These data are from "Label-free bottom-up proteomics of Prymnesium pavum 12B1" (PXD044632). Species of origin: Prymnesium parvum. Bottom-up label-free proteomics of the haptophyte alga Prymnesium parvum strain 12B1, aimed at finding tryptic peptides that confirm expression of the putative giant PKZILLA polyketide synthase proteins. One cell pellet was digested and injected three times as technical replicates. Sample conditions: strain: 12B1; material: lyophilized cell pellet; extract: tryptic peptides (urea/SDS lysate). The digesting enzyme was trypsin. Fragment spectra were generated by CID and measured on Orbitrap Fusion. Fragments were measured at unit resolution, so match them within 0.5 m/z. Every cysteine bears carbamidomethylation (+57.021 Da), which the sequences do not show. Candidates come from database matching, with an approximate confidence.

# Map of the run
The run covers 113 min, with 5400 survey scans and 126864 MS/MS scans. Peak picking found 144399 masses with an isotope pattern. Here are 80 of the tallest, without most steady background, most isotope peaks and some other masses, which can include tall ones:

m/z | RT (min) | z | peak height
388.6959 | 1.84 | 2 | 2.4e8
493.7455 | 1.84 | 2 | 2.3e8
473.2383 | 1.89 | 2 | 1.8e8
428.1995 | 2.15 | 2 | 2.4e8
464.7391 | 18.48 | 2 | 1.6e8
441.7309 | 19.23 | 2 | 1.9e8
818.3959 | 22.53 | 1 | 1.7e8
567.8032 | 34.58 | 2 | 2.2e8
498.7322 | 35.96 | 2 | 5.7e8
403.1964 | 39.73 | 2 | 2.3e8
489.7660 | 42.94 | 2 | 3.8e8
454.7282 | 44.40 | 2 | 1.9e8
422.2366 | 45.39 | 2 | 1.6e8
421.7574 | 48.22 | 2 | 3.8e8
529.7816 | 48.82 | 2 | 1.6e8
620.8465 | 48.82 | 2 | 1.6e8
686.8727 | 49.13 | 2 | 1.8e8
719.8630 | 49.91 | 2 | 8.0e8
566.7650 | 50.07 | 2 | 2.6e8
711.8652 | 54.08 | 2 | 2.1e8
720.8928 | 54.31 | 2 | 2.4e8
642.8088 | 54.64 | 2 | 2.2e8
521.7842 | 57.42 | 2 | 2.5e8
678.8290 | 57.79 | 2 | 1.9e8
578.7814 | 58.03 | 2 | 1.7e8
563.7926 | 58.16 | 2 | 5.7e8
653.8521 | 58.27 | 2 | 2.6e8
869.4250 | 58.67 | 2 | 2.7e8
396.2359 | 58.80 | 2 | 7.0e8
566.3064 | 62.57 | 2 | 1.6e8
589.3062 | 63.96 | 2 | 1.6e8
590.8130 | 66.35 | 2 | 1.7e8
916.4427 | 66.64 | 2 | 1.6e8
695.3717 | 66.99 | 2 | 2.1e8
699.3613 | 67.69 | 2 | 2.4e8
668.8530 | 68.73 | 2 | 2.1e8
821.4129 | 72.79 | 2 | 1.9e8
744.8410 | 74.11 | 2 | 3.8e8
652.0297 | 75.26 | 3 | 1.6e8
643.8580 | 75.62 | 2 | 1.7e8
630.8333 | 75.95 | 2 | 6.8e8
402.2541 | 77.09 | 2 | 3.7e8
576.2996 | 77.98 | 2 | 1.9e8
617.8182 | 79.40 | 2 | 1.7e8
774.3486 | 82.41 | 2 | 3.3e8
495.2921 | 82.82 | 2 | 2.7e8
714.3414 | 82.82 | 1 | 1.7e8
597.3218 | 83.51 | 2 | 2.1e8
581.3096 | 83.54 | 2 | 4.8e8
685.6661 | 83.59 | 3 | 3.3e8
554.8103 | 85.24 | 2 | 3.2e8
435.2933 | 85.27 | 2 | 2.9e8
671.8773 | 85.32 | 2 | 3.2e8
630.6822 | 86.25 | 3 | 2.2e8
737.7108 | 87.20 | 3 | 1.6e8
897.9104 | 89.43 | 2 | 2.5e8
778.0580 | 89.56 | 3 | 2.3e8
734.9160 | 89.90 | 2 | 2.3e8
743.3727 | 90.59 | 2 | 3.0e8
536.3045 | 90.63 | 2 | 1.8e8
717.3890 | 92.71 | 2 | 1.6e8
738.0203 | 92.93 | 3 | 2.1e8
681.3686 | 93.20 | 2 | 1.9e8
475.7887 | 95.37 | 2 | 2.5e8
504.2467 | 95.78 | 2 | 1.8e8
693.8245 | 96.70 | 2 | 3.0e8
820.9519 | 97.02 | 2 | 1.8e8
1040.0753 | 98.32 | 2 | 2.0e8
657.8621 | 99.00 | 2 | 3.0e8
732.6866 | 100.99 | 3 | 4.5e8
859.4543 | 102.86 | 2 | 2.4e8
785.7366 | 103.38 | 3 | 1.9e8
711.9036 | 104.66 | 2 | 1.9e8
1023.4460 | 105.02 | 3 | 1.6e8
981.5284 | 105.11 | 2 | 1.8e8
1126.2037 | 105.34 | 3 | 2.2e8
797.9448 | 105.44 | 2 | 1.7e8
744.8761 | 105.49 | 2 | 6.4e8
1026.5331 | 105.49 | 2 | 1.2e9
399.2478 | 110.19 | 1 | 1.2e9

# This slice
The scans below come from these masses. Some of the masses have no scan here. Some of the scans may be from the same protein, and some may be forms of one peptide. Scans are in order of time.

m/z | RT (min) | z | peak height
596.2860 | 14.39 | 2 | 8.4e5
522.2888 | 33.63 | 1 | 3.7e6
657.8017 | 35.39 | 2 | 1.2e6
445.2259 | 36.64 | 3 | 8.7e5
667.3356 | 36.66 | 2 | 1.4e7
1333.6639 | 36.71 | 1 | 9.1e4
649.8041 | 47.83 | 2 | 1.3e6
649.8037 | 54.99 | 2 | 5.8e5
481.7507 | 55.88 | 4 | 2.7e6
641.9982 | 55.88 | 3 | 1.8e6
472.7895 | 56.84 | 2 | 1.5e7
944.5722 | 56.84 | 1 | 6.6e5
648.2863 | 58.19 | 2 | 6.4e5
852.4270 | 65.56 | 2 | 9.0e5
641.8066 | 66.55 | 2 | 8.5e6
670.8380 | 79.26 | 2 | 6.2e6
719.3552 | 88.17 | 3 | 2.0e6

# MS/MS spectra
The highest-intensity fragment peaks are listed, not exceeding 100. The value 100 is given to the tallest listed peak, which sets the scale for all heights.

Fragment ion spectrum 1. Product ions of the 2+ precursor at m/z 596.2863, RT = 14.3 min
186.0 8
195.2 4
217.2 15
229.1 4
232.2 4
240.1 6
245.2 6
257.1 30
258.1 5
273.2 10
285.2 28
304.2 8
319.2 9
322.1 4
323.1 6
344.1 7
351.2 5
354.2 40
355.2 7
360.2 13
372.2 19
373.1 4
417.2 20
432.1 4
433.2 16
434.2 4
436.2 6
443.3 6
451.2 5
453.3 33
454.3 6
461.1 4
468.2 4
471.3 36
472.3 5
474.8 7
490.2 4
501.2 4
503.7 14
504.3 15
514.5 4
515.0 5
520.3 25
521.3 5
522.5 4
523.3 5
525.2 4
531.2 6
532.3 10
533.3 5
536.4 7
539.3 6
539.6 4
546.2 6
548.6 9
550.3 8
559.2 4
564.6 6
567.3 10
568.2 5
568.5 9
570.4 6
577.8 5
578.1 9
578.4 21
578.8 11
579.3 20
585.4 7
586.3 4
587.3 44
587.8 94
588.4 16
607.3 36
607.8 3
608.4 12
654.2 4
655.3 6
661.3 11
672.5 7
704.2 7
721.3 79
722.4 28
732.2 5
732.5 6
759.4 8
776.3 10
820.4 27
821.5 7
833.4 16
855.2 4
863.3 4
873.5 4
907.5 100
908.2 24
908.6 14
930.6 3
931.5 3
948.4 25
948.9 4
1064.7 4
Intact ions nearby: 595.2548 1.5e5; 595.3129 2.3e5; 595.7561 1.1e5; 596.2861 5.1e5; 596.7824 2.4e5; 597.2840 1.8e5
Peak identities: b3 (186.0), y2 (232.2), a4 (257.1), b4 (285.2), y3 (319.2), a5 (344.1), b5-18 (354.2), b5 (372.2), b5 M+1 (373.1), y4 (433.2), y4 M+1 (434.2), a6 (443.3), b6-18 (453.3), b6 (471.3), b6 M+1 (472.3), y5 (520.3), y5 M+1 (521.3), b7-18 (567.3), b7 (585.4), precursor-18^2+ (587.3), y6 (607.3), b8-17 (655.3), b8 (672.5), y7 (721.3), y7 M+1 (722.4), b9 (759.4), y8 (820.4), y8 M+1 (821.5), b10 (873.5), y9 (907.5)
Putative peptide: GGAVSVNSSNSGR 99%
Protein: Uncharacterized protein (AB1Y20_008135, A0AB34IW05)

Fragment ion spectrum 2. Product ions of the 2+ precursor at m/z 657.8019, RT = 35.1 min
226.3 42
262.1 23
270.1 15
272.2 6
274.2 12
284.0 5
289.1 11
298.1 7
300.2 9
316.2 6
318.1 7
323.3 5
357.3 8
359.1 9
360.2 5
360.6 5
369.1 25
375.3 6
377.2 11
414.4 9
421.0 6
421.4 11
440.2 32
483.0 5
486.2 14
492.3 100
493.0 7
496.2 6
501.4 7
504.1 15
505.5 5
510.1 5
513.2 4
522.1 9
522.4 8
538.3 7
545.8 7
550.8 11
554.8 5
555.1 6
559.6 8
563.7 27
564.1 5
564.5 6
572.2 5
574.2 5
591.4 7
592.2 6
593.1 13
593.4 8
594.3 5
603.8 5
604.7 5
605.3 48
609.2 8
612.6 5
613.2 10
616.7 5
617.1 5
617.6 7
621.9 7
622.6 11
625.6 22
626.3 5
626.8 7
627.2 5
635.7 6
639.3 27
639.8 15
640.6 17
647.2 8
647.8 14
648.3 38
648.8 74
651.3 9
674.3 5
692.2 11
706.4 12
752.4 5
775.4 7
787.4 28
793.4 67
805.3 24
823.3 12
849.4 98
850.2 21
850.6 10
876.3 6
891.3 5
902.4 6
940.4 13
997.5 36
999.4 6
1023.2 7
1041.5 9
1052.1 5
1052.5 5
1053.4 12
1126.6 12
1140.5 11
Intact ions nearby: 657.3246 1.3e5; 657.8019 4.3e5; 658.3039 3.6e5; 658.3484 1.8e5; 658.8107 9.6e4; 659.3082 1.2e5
Peak identities: y2 (274.2), b3-18 (300.2), b3 (318.1), y4 (492.3), b5-18 (504.1), b5 (522.1), y10^2+ (563.7), y5 (605.3), b6 (609.2), precursor-18^2+ (648.8), b7-18 (692.2), y6 (706.4), y7-18 (775.4), y7 (793.4), b8-18 (805.3), b8 (823.3), y8 (940.4), y9 (997.5), b10 (1041.5), y10 (1126.6), b11 (1140.5)
Putative peptide: STEGM[+15.9949]STIAM[+15.9949]VR 99%
Protein: Mitochondrial-processing peptidase subunit alpha (AB1Y20_007074, A0AB34J273)

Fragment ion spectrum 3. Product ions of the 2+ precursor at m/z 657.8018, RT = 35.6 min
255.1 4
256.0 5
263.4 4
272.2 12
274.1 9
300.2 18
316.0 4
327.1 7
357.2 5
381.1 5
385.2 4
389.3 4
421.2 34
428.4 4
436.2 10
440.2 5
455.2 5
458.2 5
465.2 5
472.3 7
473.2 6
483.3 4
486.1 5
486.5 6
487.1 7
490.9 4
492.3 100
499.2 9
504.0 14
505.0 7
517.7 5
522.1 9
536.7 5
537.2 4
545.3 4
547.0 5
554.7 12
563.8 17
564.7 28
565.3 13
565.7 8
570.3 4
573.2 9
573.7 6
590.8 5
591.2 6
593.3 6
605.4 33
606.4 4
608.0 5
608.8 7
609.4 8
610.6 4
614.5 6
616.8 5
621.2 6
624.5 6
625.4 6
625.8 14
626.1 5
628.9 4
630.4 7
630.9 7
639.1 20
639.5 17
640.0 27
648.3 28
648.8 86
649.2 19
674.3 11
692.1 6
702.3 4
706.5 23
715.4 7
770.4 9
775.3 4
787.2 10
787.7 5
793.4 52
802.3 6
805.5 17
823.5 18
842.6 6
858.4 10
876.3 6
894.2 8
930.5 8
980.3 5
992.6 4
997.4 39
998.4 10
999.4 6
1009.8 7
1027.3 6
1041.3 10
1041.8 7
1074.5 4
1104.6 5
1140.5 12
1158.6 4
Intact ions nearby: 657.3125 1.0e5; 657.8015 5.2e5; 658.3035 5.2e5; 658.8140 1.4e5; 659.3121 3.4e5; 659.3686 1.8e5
The same precursor as scan 2. Shared peaks include that scan's b11, y2, y4, y5, y6, y7, y9 and y10^2+.
Peak identities: y2 (274.1), b3-18 (300.2), b4-18 (357.2), y3 (421.2), y4 (492.3), y9^2+ (499.2), b5-18 (504.0), b5 (522.1), y10^2+ (563.8), b6-18 (591.2), y5 (605.4), y5 M+1 (606.4), b6 (609.4), precursor-18^2+ (648.8), y6 (706.5), y7 (793.4), b8-18 (805.5), b8 (823.5), b9-18 (876.3), y9 (997.4), y9 M+1 (998.4), b10 (1041.3), b11 (1140.5)
Putative peptide: STEGM[+15.9949]STIAM[+15.9949]VR 99%
Protein: Mitochondrial-processing peptidase subunit alpha (AB1Y20_007074, A0AB34J273)

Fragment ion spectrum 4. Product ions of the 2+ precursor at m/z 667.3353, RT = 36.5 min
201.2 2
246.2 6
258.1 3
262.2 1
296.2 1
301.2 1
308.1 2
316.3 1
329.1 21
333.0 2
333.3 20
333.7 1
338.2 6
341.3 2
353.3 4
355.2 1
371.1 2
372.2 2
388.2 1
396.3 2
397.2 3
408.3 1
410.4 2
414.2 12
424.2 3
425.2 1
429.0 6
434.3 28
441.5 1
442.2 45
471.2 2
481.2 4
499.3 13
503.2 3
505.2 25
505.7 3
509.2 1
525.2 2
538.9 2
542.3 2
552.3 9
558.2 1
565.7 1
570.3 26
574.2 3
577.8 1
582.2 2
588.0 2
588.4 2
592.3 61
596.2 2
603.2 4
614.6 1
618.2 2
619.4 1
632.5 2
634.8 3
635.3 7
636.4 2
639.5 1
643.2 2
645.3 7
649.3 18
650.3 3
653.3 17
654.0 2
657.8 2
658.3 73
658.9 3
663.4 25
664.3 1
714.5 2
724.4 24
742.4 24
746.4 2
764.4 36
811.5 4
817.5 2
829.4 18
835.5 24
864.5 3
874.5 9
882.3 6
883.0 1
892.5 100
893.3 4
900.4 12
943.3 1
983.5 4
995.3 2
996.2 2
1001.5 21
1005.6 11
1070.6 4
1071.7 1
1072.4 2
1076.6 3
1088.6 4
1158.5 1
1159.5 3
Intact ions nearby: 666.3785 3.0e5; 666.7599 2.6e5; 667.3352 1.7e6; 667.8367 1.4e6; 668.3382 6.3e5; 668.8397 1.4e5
Peak identities: y2 (246.2), b3 (258.1), b4 (329.1), y3 (333.3), a5 (414.2), b5-18 (424.2), y4 (434.3), b5 (442.2), b6 (499.3), y11^2+ (503.2), y5 (505.2), b7-18 (552.3), b7 (570.3), y6-18 (574.2), y6 (592.3), y7-18 (645.3), b8-18 (653.3), precursor-18^2+ (658.3), y7 (663.4), y7 M+1 (664.3), b9-18 (724.4), b9 (742.4), y8 (764.4), b10-18 (811.5), b10 (829.4), y9 (835.5), y10-18 (874.5), y10 (892.5), y10 M+1 (893.3), b11 (900.4), b12-18 (983.5), b12 (1001.5), y11 (1005.6), b13-18 (1070.6), b13-18 M+1 (1071.7), y12 (1076.6), b13 (1088.6), b14 (1159.5)
Putative peptide: GAEAIGATASATSAR 99%
Protein: Mitochondrial-processing peptidase subunit alpha (AB1Y20_007074, A0AB34J273)

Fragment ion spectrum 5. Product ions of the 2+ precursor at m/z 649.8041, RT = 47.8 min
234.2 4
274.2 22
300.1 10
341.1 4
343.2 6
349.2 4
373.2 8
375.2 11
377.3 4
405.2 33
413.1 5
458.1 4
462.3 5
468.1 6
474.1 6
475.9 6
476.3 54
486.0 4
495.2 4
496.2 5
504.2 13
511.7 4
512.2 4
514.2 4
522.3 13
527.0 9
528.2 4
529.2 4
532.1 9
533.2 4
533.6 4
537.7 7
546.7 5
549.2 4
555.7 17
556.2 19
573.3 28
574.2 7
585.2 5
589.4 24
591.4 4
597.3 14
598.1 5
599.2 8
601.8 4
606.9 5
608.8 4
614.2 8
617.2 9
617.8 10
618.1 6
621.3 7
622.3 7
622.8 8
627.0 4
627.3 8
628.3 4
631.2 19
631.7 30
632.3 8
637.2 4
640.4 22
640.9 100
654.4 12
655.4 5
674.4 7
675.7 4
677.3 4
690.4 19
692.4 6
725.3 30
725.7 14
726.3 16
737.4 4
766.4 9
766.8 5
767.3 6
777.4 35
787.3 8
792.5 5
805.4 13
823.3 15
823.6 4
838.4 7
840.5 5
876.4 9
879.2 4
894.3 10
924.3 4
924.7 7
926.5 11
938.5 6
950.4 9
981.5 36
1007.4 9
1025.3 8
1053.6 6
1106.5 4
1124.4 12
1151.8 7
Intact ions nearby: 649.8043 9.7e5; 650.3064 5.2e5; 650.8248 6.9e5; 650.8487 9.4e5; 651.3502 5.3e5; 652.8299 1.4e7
Relative to scan 3, the neutral mass is about 16.00 Da lighter. Recurring here: that scan's b5, b8 and y2. Shifted by that mass: that scan's b11 to 1124.4, y3 to 405.2, y4 to 476.3, y5 to 589.4, y6 to 690.4.
Peak identities: y2 (274.2), b3-18 (300.1), b4 (375.2), y3 (405.2), y4 (476.3), b5-18 (504.2), b5 (522.3), y10^2+ (555.7), y5 (589.4), precursor-18^2+ (640.9), y6 (690.4), b7-18 (692.4), y7 (777.4), b8-18 (805.4), b8 (823.3), b9-18 (876.4), b9 (894.3), y9 (981.5), b10-18 (1007.4), b11-18 (1106.5), b11 (1124.4)
Putative peptide: STEGM[+15.9949]STIAMVR 99%
Protein: Mitochondrial-processing peptidase subunit alpha (AB1Y20_007074, A0AB34J273)

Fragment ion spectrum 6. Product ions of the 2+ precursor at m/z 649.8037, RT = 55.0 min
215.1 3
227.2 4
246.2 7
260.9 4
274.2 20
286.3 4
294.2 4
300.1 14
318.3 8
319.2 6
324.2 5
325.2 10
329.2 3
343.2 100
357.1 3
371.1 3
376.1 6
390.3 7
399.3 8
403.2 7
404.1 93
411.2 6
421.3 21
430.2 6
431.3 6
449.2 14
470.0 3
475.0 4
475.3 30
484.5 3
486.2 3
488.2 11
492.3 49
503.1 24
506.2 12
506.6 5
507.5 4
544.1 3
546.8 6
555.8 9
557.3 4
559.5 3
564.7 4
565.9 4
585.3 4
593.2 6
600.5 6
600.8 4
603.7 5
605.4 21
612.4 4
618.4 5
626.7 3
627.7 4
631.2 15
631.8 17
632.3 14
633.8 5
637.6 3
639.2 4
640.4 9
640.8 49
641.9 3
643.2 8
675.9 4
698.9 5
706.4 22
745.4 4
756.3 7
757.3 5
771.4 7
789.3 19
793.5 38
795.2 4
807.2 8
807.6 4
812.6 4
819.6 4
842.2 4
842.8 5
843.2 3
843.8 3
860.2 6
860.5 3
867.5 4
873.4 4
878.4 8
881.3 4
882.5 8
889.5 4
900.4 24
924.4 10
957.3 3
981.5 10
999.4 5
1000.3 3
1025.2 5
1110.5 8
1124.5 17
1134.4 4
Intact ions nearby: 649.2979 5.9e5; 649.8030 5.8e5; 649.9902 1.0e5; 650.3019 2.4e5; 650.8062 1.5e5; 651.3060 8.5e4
The same precursor as scan 5, but 7 min later. A modification may sit on another residue here, which would move the fragments between the two sites. Recurring here: scan 5's b11, y2, y9 and y10^2+.
Peak identities: y2 (274.2), b3-18 (300.1), b3 (318.3), b4-18 (357.1), y3-18 (403.2), y3 (421.3), y4-17 (475.3), b5-18 (488.2), y4 (492.3), b5 (506.2), y10^2+ (555.8), b6 (593.2), y5 (605.4), precursor-18^2+ (640.8), y6 (706.4), b8-18 (789.3), y7 (793.5), b9 (878.4), y8 (924.4), y9 (981.5), y10 (1110.5), b11 (1124.5)
Putative peptide: STEGMSTIAM[+15.9949]VR 99%
Protein: Mitochondrial-processing peptidase subunit alpha (AB1Y20_007074, A0AB34J273)

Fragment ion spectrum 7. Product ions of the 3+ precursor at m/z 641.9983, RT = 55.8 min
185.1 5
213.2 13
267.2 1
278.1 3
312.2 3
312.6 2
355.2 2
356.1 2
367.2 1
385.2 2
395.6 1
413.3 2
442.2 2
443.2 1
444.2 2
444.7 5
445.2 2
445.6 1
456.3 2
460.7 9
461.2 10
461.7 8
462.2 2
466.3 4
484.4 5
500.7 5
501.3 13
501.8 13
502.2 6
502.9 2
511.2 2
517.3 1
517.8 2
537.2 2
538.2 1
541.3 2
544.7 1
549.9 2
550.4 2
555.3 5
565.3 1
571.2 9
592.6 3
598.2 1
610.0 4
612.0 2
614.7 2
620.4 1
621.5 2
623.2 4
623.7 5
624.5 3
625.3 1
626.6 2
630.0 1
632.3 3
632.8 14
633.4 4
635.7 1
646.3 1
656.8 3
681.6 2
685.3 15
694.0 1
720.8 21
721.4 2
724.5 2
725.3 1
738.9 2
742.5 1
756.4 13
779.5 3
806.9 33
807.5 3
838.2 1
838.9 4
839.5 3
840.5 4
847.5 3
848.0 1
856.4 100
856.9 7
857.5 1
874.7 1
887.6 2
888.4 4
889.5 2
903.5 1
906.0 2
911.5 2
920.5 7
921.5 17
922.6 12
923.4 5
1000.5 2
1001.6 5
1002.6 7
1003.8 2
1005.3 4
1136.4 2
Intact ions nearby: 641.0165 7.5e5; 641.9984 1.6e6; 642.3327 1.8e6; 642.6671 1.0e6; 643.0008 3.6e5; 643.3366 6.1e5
Peak identities: b2 (213.2), b3 (312.2), b4 (413.3), b5-18 (466.3), b5 (484.4), b6 (555.3), y11^2+ (656.8), y12^2+ (685.3), y13^2+ (720.8), y14^2+ (756.4), y15^2+ (806.9), y16^2+ (856.4), y17^2+ (906.0)
Putative peptide: LVVTAAGYDHDQLVSHAK 99%
Protein: Mitochondrial-processing peptidase subunit alpha (AB1Y20_007074, A0AB34J273)

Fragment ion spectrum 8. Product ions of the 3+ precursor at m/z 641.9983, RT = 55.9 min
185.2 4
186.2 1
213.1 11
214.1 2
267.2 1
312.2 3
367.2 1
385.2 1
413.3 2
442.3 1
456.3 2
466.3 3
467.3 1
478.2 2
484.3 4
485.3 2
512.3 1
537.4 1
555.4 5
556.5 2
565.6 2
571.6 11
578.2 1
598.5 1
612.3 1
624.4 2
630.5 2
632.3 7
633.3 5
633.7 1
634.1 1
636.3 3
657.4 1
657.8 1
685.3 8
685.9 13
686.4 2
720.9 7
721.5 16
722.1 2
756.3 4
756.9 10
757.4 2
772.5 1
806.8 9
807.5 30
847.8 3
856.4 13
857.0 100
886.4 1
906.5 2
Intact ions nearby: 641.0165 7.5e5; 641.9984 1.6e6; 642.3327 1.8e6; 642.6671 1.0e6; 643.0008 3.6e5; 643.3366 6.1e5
The same precursor as scan 7 and at about the same time. Shared peaks include that scan's b3, b5, b6, y12^2+, y13^2+, y14^2+, y15^2+ and y16^2+.
Peak identities: a2 (185.2), b2 (213.1), b3 (312.2), b5-18 (466.3), b5-18 M+1 (467.3), b5 (484.3), b5 M+1 (485.3), b6 (555.4), b6 M+1 (556.5), y16^3+ or b11^2+ (571.6), y12^2+ (685.3), y13^2+ (720.9), y14^2+ (756.3), y15^2+ (806.8), y16^2+ (856.4)
Putative peptide: LVVTAAGYDHDQLVSHAK 99%
Protein: Mitochondrial-processing peptidase subunit alpha (AB1Y20_007074, A0AB34J273)

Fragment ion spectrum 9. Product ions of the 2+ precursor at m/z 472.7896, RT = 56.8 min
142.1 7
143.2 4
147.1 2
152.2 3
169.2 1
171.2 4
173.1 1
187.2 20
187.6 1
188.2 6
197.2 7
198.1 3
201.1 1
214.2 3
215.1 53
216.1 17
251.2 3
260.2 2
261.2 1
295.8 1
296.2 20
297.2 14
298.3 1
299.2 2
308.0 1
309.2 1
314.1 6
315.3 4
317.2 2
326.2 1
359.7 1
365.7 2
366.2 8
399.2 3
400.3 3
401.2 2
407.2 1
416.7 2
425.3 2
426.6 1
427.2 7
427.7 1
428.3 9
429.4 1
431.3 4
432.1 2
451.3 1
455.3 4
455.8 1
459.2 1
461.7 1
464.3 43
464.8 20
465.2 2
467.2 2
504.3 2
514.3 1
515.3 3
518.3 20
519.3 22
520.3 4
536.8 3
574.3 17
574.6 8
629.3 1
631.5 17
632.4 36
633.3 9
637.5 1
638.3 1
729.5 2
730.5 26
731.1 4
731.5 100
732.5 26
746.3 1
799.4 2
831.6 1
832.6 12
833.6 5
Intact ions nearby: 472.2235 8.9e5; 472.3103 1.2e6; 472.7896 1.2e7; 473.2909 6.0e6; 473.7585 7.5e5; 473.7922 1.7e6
Peak identities: y1 (147.1), a2 (187.2), b2-18 (197.2), b2 (215.1), b3-18 (296.2), b3 (314.1), b4 (427.2), y4 (431.3), precursor-18^2+ (464.3), y5 (518.3), y6 (631.5), y7 (730.5)
Putative peptide: ITVLSNGLK 99%
Protein: Mitochondrial-processing peptidase subunit alpha (AB1Y20_007074, A0AB34J273)

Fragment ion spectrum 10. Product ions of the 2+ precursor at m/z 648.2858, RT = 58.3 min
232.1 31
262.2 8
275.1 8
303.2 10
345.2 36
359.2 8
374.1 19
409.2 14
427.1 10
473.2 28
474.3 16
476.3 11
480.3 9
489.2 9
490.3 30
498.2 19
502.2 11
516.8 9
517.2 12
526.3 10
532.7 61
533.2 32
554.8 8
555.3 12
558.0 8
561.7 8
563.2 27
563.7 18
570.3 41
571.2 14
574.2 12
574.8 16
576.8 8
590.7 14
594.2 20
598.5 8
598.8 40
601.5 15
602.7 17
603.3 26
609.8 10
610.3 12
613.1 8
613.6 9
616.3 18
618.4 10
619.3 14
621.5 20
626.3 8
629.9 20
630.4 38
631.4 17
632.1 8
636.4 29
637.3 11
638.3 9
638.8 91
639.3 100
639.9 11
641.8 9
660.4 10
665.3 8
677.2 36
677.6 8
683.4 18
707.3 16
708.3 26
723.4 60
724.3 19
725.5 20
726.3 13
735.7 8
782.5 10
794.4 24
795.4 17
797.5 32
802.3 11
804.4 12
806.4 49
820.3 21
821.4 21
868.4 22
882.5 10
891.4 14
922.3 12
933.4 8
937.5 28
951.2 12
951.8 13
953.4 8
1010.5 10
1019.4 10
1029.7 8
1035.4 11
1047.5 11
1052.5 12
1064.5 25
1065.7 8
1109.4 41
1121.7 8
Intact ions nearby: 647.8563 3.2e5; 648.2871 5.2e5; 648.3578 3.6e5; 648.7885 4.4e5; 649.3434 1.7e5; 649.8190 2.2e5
Peak identities: y2 (232.1), y3 (345.2), b4 (359.2), y4 (476.3), b5 (490.3), y5 (563.2), y11^2+ (598.8), b6 (619.3), precursor-18^2+ (639.3), y6 (677.2), b8-18 (802.3), y7 (806.4), b8 (820.3), b9-18 (933.4), y8 (937.5), b9 (951.2), b10-17 (1047.5), y9 (1052.5), b10 (1064.5), b10 M+1 (1065.7), y10 (1109.4)
Putative peptide: VSGDMENSMLGR 99%
Protein: Uncharacterized protein (AB1Y20_008135, A0AB34IW05)

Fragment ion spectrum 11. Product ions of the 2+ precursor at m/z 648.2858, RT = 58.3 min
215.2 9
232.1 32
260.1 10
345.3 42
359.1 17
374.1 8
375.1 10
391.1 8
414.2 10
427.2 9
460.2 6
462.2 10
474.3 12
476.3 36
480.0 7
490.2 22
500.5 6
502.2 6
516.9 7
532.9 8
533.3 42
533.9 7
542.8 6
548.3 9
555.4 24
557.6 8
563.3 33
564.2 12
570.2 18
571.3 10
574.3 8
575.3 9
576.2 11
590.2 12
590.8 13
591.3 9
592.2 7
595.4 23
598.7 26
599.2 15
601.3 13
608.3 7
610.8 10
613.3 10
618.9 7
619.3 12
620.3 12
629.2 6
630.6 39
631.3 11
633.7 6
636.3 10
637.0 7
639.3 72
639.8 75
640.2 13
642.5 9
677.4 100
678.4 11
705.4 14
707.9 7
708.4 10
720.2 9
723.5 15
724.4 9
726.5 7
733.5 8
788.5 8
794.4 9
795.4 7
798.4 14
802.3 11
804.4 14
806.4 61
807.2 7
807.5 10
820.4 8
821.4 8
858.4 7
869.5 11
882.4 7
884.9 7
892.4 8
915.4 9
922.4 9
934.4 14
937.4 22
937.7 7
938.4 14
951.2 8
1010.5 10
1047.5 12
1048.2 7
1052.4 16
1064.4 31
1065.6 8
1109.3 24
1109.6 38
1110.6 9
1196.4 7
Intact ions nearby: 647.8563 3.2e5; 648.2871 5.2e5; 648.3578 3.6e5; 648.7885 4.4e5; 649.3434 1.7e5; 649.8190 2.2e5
The same precursor as scan 10 and at about the same time. The peaks in common include that scan's y3, y4, y5, y6, y7, y8, y9 and y10.
Peak identities: y2 (232.1), y3 (345.3), b4 (359.1), a5 (462.2), y4 (476.3), b5 (490.2), y10^2+ (555.4), y5 (563.3), y5 M+1 (564.2), b6-18 (601.3), b6 (619.3), precursor-18^2+ (639.3), y6 (677.4), y6 M+1 (678.4), y7-18 (788.5), b8-18 (802.3), y7 (806.4), b8 (820.4), b9-17 (934.4), y8 (937.4), b9 (951.2), b10-17 (1047.5), y9 (1052.4), b10 (1064.4), b10 M+1 (1065.6), y10 (1109.6), y10 M+1 (1110.6), y11 (1196.4)
Putative peptide: VSGDMENSMLGR 99%
Protein: Uncharacterized protein (AB1Y20_008135, A0AB34IW05)

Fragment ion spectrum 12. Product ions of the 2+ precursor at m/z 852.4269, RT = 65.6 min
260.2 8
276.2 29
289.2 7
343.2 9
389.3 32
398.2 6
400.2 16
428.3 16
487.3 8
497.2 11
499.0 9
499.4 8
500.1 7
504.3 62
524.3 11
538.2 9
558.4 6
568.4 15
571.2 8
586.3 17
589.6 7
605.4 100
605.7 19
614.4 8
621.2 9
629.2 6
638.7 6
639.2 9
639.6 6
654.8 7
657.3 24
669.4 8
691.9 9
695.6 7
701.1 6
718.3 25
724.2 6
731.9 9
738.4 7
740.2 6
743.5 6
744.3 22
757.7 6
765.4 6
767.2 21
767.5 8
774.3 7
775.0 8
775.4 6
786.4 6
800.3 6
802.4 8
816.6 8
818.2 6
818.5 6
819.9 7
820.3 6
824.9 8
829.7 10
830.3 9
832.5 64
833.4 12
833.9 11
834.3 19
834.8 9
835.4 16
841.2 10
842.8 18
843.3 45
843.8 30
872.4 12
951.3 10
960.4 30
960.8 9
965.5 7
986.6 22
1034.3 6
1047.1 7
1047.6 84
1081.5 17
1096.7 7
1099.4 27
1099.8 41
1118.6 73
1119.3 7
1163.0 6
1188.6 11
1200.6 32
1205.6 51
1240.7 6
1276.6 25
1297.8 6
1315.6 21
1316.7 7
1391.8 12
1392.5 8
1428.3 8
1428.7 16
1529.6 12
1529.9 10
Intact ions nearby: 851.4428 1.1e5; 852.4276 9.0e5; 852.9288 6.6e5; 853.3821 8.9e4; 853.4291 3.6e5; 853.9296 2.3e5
Peak identities: y2 (276.2), y3 (389.3), a5 (400.2), b5 (428.3), y4-17 (487.3), b6 (499.4), y4 (504.3), y9^2+ (524.3), a7 (558.4), b7-18 (568.4), b7 (586.3), y5 (605.4), y12^2+ (638.7), b8 (657.3), y6 (718.3), y14^2+ (731.9), b9 (744.3), y15^2+ (767.5), y7 (832.5), y7 M+1 (833.4), precursor-18^2+ (843.3), b10 (872.4), y8 (960.4), b11 (986.6), y9 (1047.6), b12-18 (1081.5), y10 (1118.6), y11-17 (1188.6), b13 (1200.6), y11 (1205.6), y12 (1276.6), b14 (1315.6), b14 M+1 (1316.7), y13 (1391.8), b15 (1428.7), b16 (1529.6)
Putative peptide: AVAADASASQNITDITR 99%
Protein: Uncharacterized protein (AB1Y20_008135, A0AB34IW05)

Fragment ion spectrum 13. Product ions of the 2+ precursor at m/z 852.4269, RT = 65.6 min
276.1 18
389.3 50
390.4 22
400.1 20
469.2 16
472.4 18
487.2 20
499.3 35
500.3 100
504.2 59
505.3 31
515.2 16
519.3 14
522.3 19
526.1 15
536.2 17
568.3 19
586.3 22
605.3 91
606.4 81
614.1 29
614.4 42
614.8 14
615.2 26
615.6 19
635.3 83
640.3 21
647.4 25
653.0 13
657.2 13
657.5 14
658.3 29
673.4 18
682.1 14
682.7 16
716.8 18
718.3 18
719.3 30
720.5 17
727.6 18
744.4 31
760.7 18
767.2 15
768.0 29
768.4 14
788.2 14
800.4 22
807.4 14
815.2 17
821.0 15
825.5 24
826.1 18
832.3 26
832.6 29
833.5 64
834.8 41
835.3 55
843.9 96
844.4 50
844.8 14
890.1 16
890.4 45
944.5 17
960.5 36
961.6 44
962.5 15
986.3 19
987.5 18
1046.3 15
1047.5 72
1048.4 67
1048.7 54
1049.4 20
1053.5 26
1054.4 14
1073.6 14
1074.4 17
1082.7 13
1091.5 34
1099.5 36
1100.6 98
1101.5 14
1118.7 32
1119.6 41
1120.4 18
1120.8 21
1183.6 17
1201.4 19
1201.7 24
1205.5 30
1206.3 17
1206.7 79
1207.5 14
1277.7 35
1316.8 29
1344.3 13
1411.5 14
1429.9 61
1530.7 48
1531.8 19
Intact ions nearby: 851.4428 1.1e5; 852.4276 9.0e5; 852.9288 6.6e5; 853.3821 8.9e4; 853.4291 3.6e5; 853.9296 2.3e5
Same precursor as scan 12 and at about the same time. Recurring here: that scan's y3, y4, y5, y6, y8, y9, y10 and y11.
Peak identities: y2 (276.1), y3 (389.3), a5 (400.1), b6 (499.3), y4 (504.2), b7-18 (568.3), b7 (586.3), y5 (605.3), b8 (657.2), y6 (718.3), b9 (744.4), y8 (960.5), b11 (986.3), y9 (1047.5), b12 (1099.5), y10 (1118.7), b13-17 (1183.6), y11 (1205.5), y11 M+1 (1206.3)
Putative peptide: AVAADASASQNITDITR 99%
Protein: Uncharacterized protein (AB1Y20_008135, A0AB34IW05)

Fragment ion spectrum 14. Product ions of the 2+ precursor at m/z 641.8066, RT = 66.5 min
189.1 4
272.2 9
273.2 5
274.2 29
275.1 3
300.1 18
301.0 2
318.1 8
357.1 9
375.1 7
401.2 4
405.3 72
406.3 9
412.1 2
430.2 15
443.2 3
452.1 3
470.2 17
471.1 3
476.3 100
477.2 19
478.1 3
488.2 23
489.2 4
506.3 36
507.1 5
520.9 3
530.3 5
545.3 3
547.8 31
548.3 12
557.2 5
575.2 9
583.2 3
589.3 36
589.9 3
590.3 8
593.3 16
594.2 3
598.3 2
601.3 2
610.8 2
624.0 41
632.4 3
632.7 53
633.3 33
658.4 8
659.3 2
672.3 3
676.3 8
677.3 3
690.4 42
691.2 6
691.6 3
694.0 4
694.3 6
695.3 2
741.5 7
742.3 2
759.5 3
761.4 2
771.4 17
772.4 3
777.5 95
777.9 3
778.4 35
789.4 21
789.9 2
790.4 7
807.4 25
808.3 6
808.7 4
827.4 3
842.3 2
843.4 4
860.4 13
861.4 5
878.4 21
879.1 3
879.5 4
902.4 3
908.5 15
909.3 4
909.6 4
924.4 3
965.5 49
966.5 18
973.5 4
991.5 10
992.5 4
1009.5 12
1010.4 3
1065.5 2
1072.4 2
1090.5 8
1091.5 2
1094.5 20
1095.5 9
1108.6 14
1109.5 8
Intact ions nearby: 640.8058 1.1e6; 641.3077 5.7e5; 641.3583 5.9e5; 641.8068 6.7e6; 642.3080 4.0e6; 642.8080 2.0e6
Against scan 6, the neutral mass is about 15.99 Da lighter. Shared peaks include scan 6's b3, b5, b6, b9 and y2. Shifted by that mass: scan 6's b11 to 1108.6, y3 to 405.3, y4 to 476.3, y5 to 589.3, y6 to 690.4.
Peak identities: b2 (189.1), y2 (274.2), b3-18 (300.1), b3 (318.1), b4-18 (357.1), b4 (375.1), y3 (405.3), y3 M+1 (406.3), y4 (476.3), y4 M+1 (477.2), b5-18 (488.2), b5 (506.3), b5 M+1 (507.1), y10^2+ (547.8), b6-18 (575.2), y5 (589.3), b6 (593.3), b6 M+1 (594.2), precursor-18^2+ (632.7), b7-18 (676.3), b7-18 M+1 (677.3), y6 (690.4), y6 M+1 (691.2), b7 (694.3), b7 M+1 (695.3), y7-18 (759.5), y7 (777.5), b8-18 (789.4), b8 (807.4), b8 M+1 (808.3), b9-18 (860.4), b9-18 M+1 (861.4), b9 (878.4), y8 (908.5), y9 (965.5), y9 M+1 (966.5), b10-18 (991.5), b10-18 M+1 (992.5), b10 (1009.5), b10 M+1 (1010.4), b11-18 (1090.5), b11-18 M+1 (1091.5), y10 (1094.5), y10 M+1 (1095.5), b11 (1108.6), b11 M+1 (1109.5)
Putative peptide: STEGMSTIAMVR 99%
Protein: Mitochondrial-processing peptidase subunit alpha (AB1Y20_007074, A0AB34J273)

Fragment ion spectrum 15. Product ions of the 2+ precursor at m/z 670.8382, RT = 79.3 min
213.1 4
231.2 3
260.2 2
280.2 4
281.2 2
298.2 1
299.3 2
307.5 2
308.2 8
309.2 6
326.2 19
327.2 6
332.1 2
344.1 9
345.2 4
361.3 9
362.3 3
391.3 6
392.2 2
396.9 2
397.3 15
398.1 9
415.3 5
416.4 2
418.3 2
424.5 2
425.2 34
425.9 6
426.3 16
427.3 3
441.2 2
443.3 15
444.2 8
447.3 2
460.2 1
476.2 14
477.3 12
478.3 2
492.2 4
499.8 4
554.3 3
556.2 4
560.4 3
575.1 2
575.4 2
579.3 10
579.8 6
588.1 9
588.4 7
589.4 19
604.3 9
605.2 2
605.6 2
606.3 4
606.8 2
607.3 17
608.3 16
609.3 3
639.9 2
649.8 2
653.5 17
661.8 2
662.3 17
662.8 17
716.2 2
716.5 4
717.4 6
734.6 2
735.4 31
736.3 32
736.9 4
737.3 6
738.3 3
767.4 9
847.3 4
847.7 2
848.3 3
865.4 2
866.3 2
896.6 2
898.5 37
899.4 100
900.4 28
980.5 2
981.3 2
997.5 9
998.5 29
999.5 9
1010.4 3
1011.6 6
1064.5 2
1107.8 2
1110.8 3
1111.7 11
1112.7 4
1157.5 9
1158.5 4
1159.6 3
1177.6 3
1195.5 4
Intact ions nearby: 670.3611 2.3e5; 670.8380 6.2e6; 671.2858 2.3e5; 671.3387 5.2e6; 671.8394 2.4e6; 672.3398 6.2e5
Peak identities: b2-18 (213.1), b2 (231.2), y2 (260.2), b3-18 (326.2), b3 (344.1), y3 (361.3), y3 M+1 (362.3), a4 (415.3), b4-18 (425.2), b4 (443.3), y4 (476.2), y5-18 (589.4), b5 (606.3), y5 (607.3), precursor-17^2+ (662.8), y6 (735.4), b7-18 (847.3), b7 (865.4), y7 (898.5), y8 (997.5), b9-17 (1064.5), b10-17 (1177.6)
Putative peptide: ETIVYQMDTLK 99%
Protein: Mitochondrial-processing peptidase subunit alpha (AB1Y20_007074, A0AB34J273)

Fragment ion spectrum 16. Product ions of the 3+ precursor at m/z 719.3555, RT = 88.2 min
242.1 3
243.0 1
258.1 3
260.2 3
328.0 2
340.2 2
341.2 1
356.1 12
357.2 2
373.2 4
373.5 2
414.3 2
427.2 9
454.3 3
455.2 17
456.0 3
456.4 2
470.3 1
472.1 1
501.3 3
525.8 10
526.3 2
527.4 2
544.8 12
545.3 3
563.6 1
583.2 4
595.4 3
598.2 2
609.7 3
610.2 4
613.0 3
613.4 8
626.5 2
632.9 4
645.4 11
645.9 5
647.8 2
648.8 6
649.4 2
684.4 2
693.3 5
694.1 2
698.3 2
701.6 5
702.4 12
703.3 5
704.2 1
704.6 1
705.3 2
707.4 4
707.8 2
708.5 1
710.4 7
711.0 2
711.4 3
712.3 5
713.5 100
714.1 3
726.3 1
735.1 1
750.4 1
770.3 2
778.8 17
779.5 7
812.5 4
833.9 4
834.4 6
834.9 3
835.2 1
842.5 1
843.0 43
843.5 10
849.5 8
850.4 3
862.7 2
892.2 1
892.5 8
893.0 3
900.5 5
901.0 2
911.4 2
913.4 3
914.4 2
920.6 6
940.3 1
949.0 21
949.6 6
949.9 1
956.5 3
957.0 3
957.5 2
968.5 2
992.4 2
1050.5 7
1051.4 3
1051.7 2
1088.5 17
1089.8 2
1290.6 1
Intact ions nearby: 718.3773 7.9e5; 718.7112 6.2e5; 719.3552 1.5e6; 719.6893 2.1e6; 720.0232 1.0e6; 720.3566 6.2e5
Peak identities: b2-18 (242.1), b2 (260.2), b3-17 (356.1), b3-17 M+1 (357.2), b3 (373.2), y14-18^3+ or y14-17^3+ (427.2), b4-18 (454.3), b4-17 (455.2), b4-17 M+1 (456.0), y5 (501.3), b9-18^2+ (525.8), y12^2+ (544.8), y13^2+ (613.4), y7 (645.4), y14^2+ (648.8), y8 (702.4), y8 M+1 (703.3), b6-17 (712.3), precursor-18^3+ (713.5), y16^2+ (778.8), y17^2+ (843.0), y9 (849.5), y9 M+1 (850.4), y18^2+ (892.5), b8-18 (913.4), b8-18 M+1 (914.4), y19^2+ (949.0), b9-18 (1050.5), y12 (1088.5)
Putative peptide: QMLVQEMAHPAAFGGSSPLGK 99%
Protein: Mitochondrial-processing peptidase subunit alpha (AB1Y20_007074, A0AB34J273)

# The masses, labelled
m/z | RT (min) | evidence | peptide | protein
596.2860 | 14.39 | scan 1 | GGAVSVNSSNSGR | Uncharacterized protein (A0AB34IW05)
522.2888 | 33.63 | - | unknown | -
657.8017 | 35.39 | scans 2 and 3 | STEGM[+15.9949]STIAM[+15.9949]VR | Mitochondrial-processing peptidase subunit alpha (A0AB34J273)
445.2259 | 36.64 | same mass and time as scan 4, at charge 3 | GAEAIGATASATSAR | Mitochondrial-processing peptidase subunit alpha (A0AB34J273)
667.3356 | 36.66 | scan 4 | GAEAIGATASATSAR | Mitochondrial-processing peptidase subunit alpha (A0AB34J273)
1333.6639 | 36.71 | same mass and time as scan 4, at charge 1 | GAEAIGATASATSAR | Mitochondrial-processing peptidase subunit alpha (A0AB34J273)
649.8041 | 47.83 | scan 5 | STEGM[+15.9949]STIAMVR | Mitochondrial-processing peptidase subunit alpha (A0AB34J273)
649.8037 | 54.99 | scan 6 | STEGMSTIAM[+15.9949]VR | Mitochondrial-processing peptidase subunit alpha (A0AB34J273)
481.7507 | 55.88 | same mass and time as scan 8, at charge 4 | LVVTAAGYDHDQLVSHAK | Mitochondrial-processing peptidase subunit alpha (A0AB34J273)
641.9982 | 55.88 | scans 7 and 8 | LVVTAAGYDHDQLVSHAK | Mitochondrial-processing peptidase subunit alpha (A0AB34J273)
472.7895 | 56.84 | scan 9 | ITVLSNGLK | Mitochondrial-processing peptidase subunit alpha (A0AB34J273)
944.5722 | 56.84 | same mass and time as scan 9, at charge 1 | ITVLSNGLK | Mitochondrial-processing peptidase subunit alpha (A0AB34J273)
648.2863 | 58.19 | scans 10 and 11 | VSGDMENSMLGR | Uncharacterized protein (A0AB34IW05)
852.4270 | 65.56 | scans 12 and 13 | AVAADASASQNITDITR | Uncharacterized protein (A0AB34IW05)
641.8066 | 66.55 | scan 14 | STEGMSTIAMVR | Mitochondrial-processing peptidase subunit alpha (A0AB34J273)
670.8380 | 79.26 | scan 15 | ETIVYQMDTLK | Mitochondrial-processing peptidase subunit alpha (A0AB34J273)
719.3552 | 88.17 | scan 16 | QMLVQEMAHPAAFGGSSPLGK | Mitochondrial-processing peptidase subunit alpha (A0AB34J273)

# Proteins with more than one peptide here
- Scans 1, 10, 11, 12 and 13: 3 peptides of Uncharacterized protein (AB1Y20_008135, A0AB34IW05). These scans cover residues 36-52, 142-153 and 214-226 of its 295 residues.
- Scans 2, 3, 4, 5, 6, 7, 8, 9, 14, 15 and 16: 6 peptides of Mitochondrial-processing peptidase subunit alpha (AB1Y20_007074, A0AB34J273). These scans cover residues 54-62, 102-139, 182-202 and 232-249 of its 475 residues.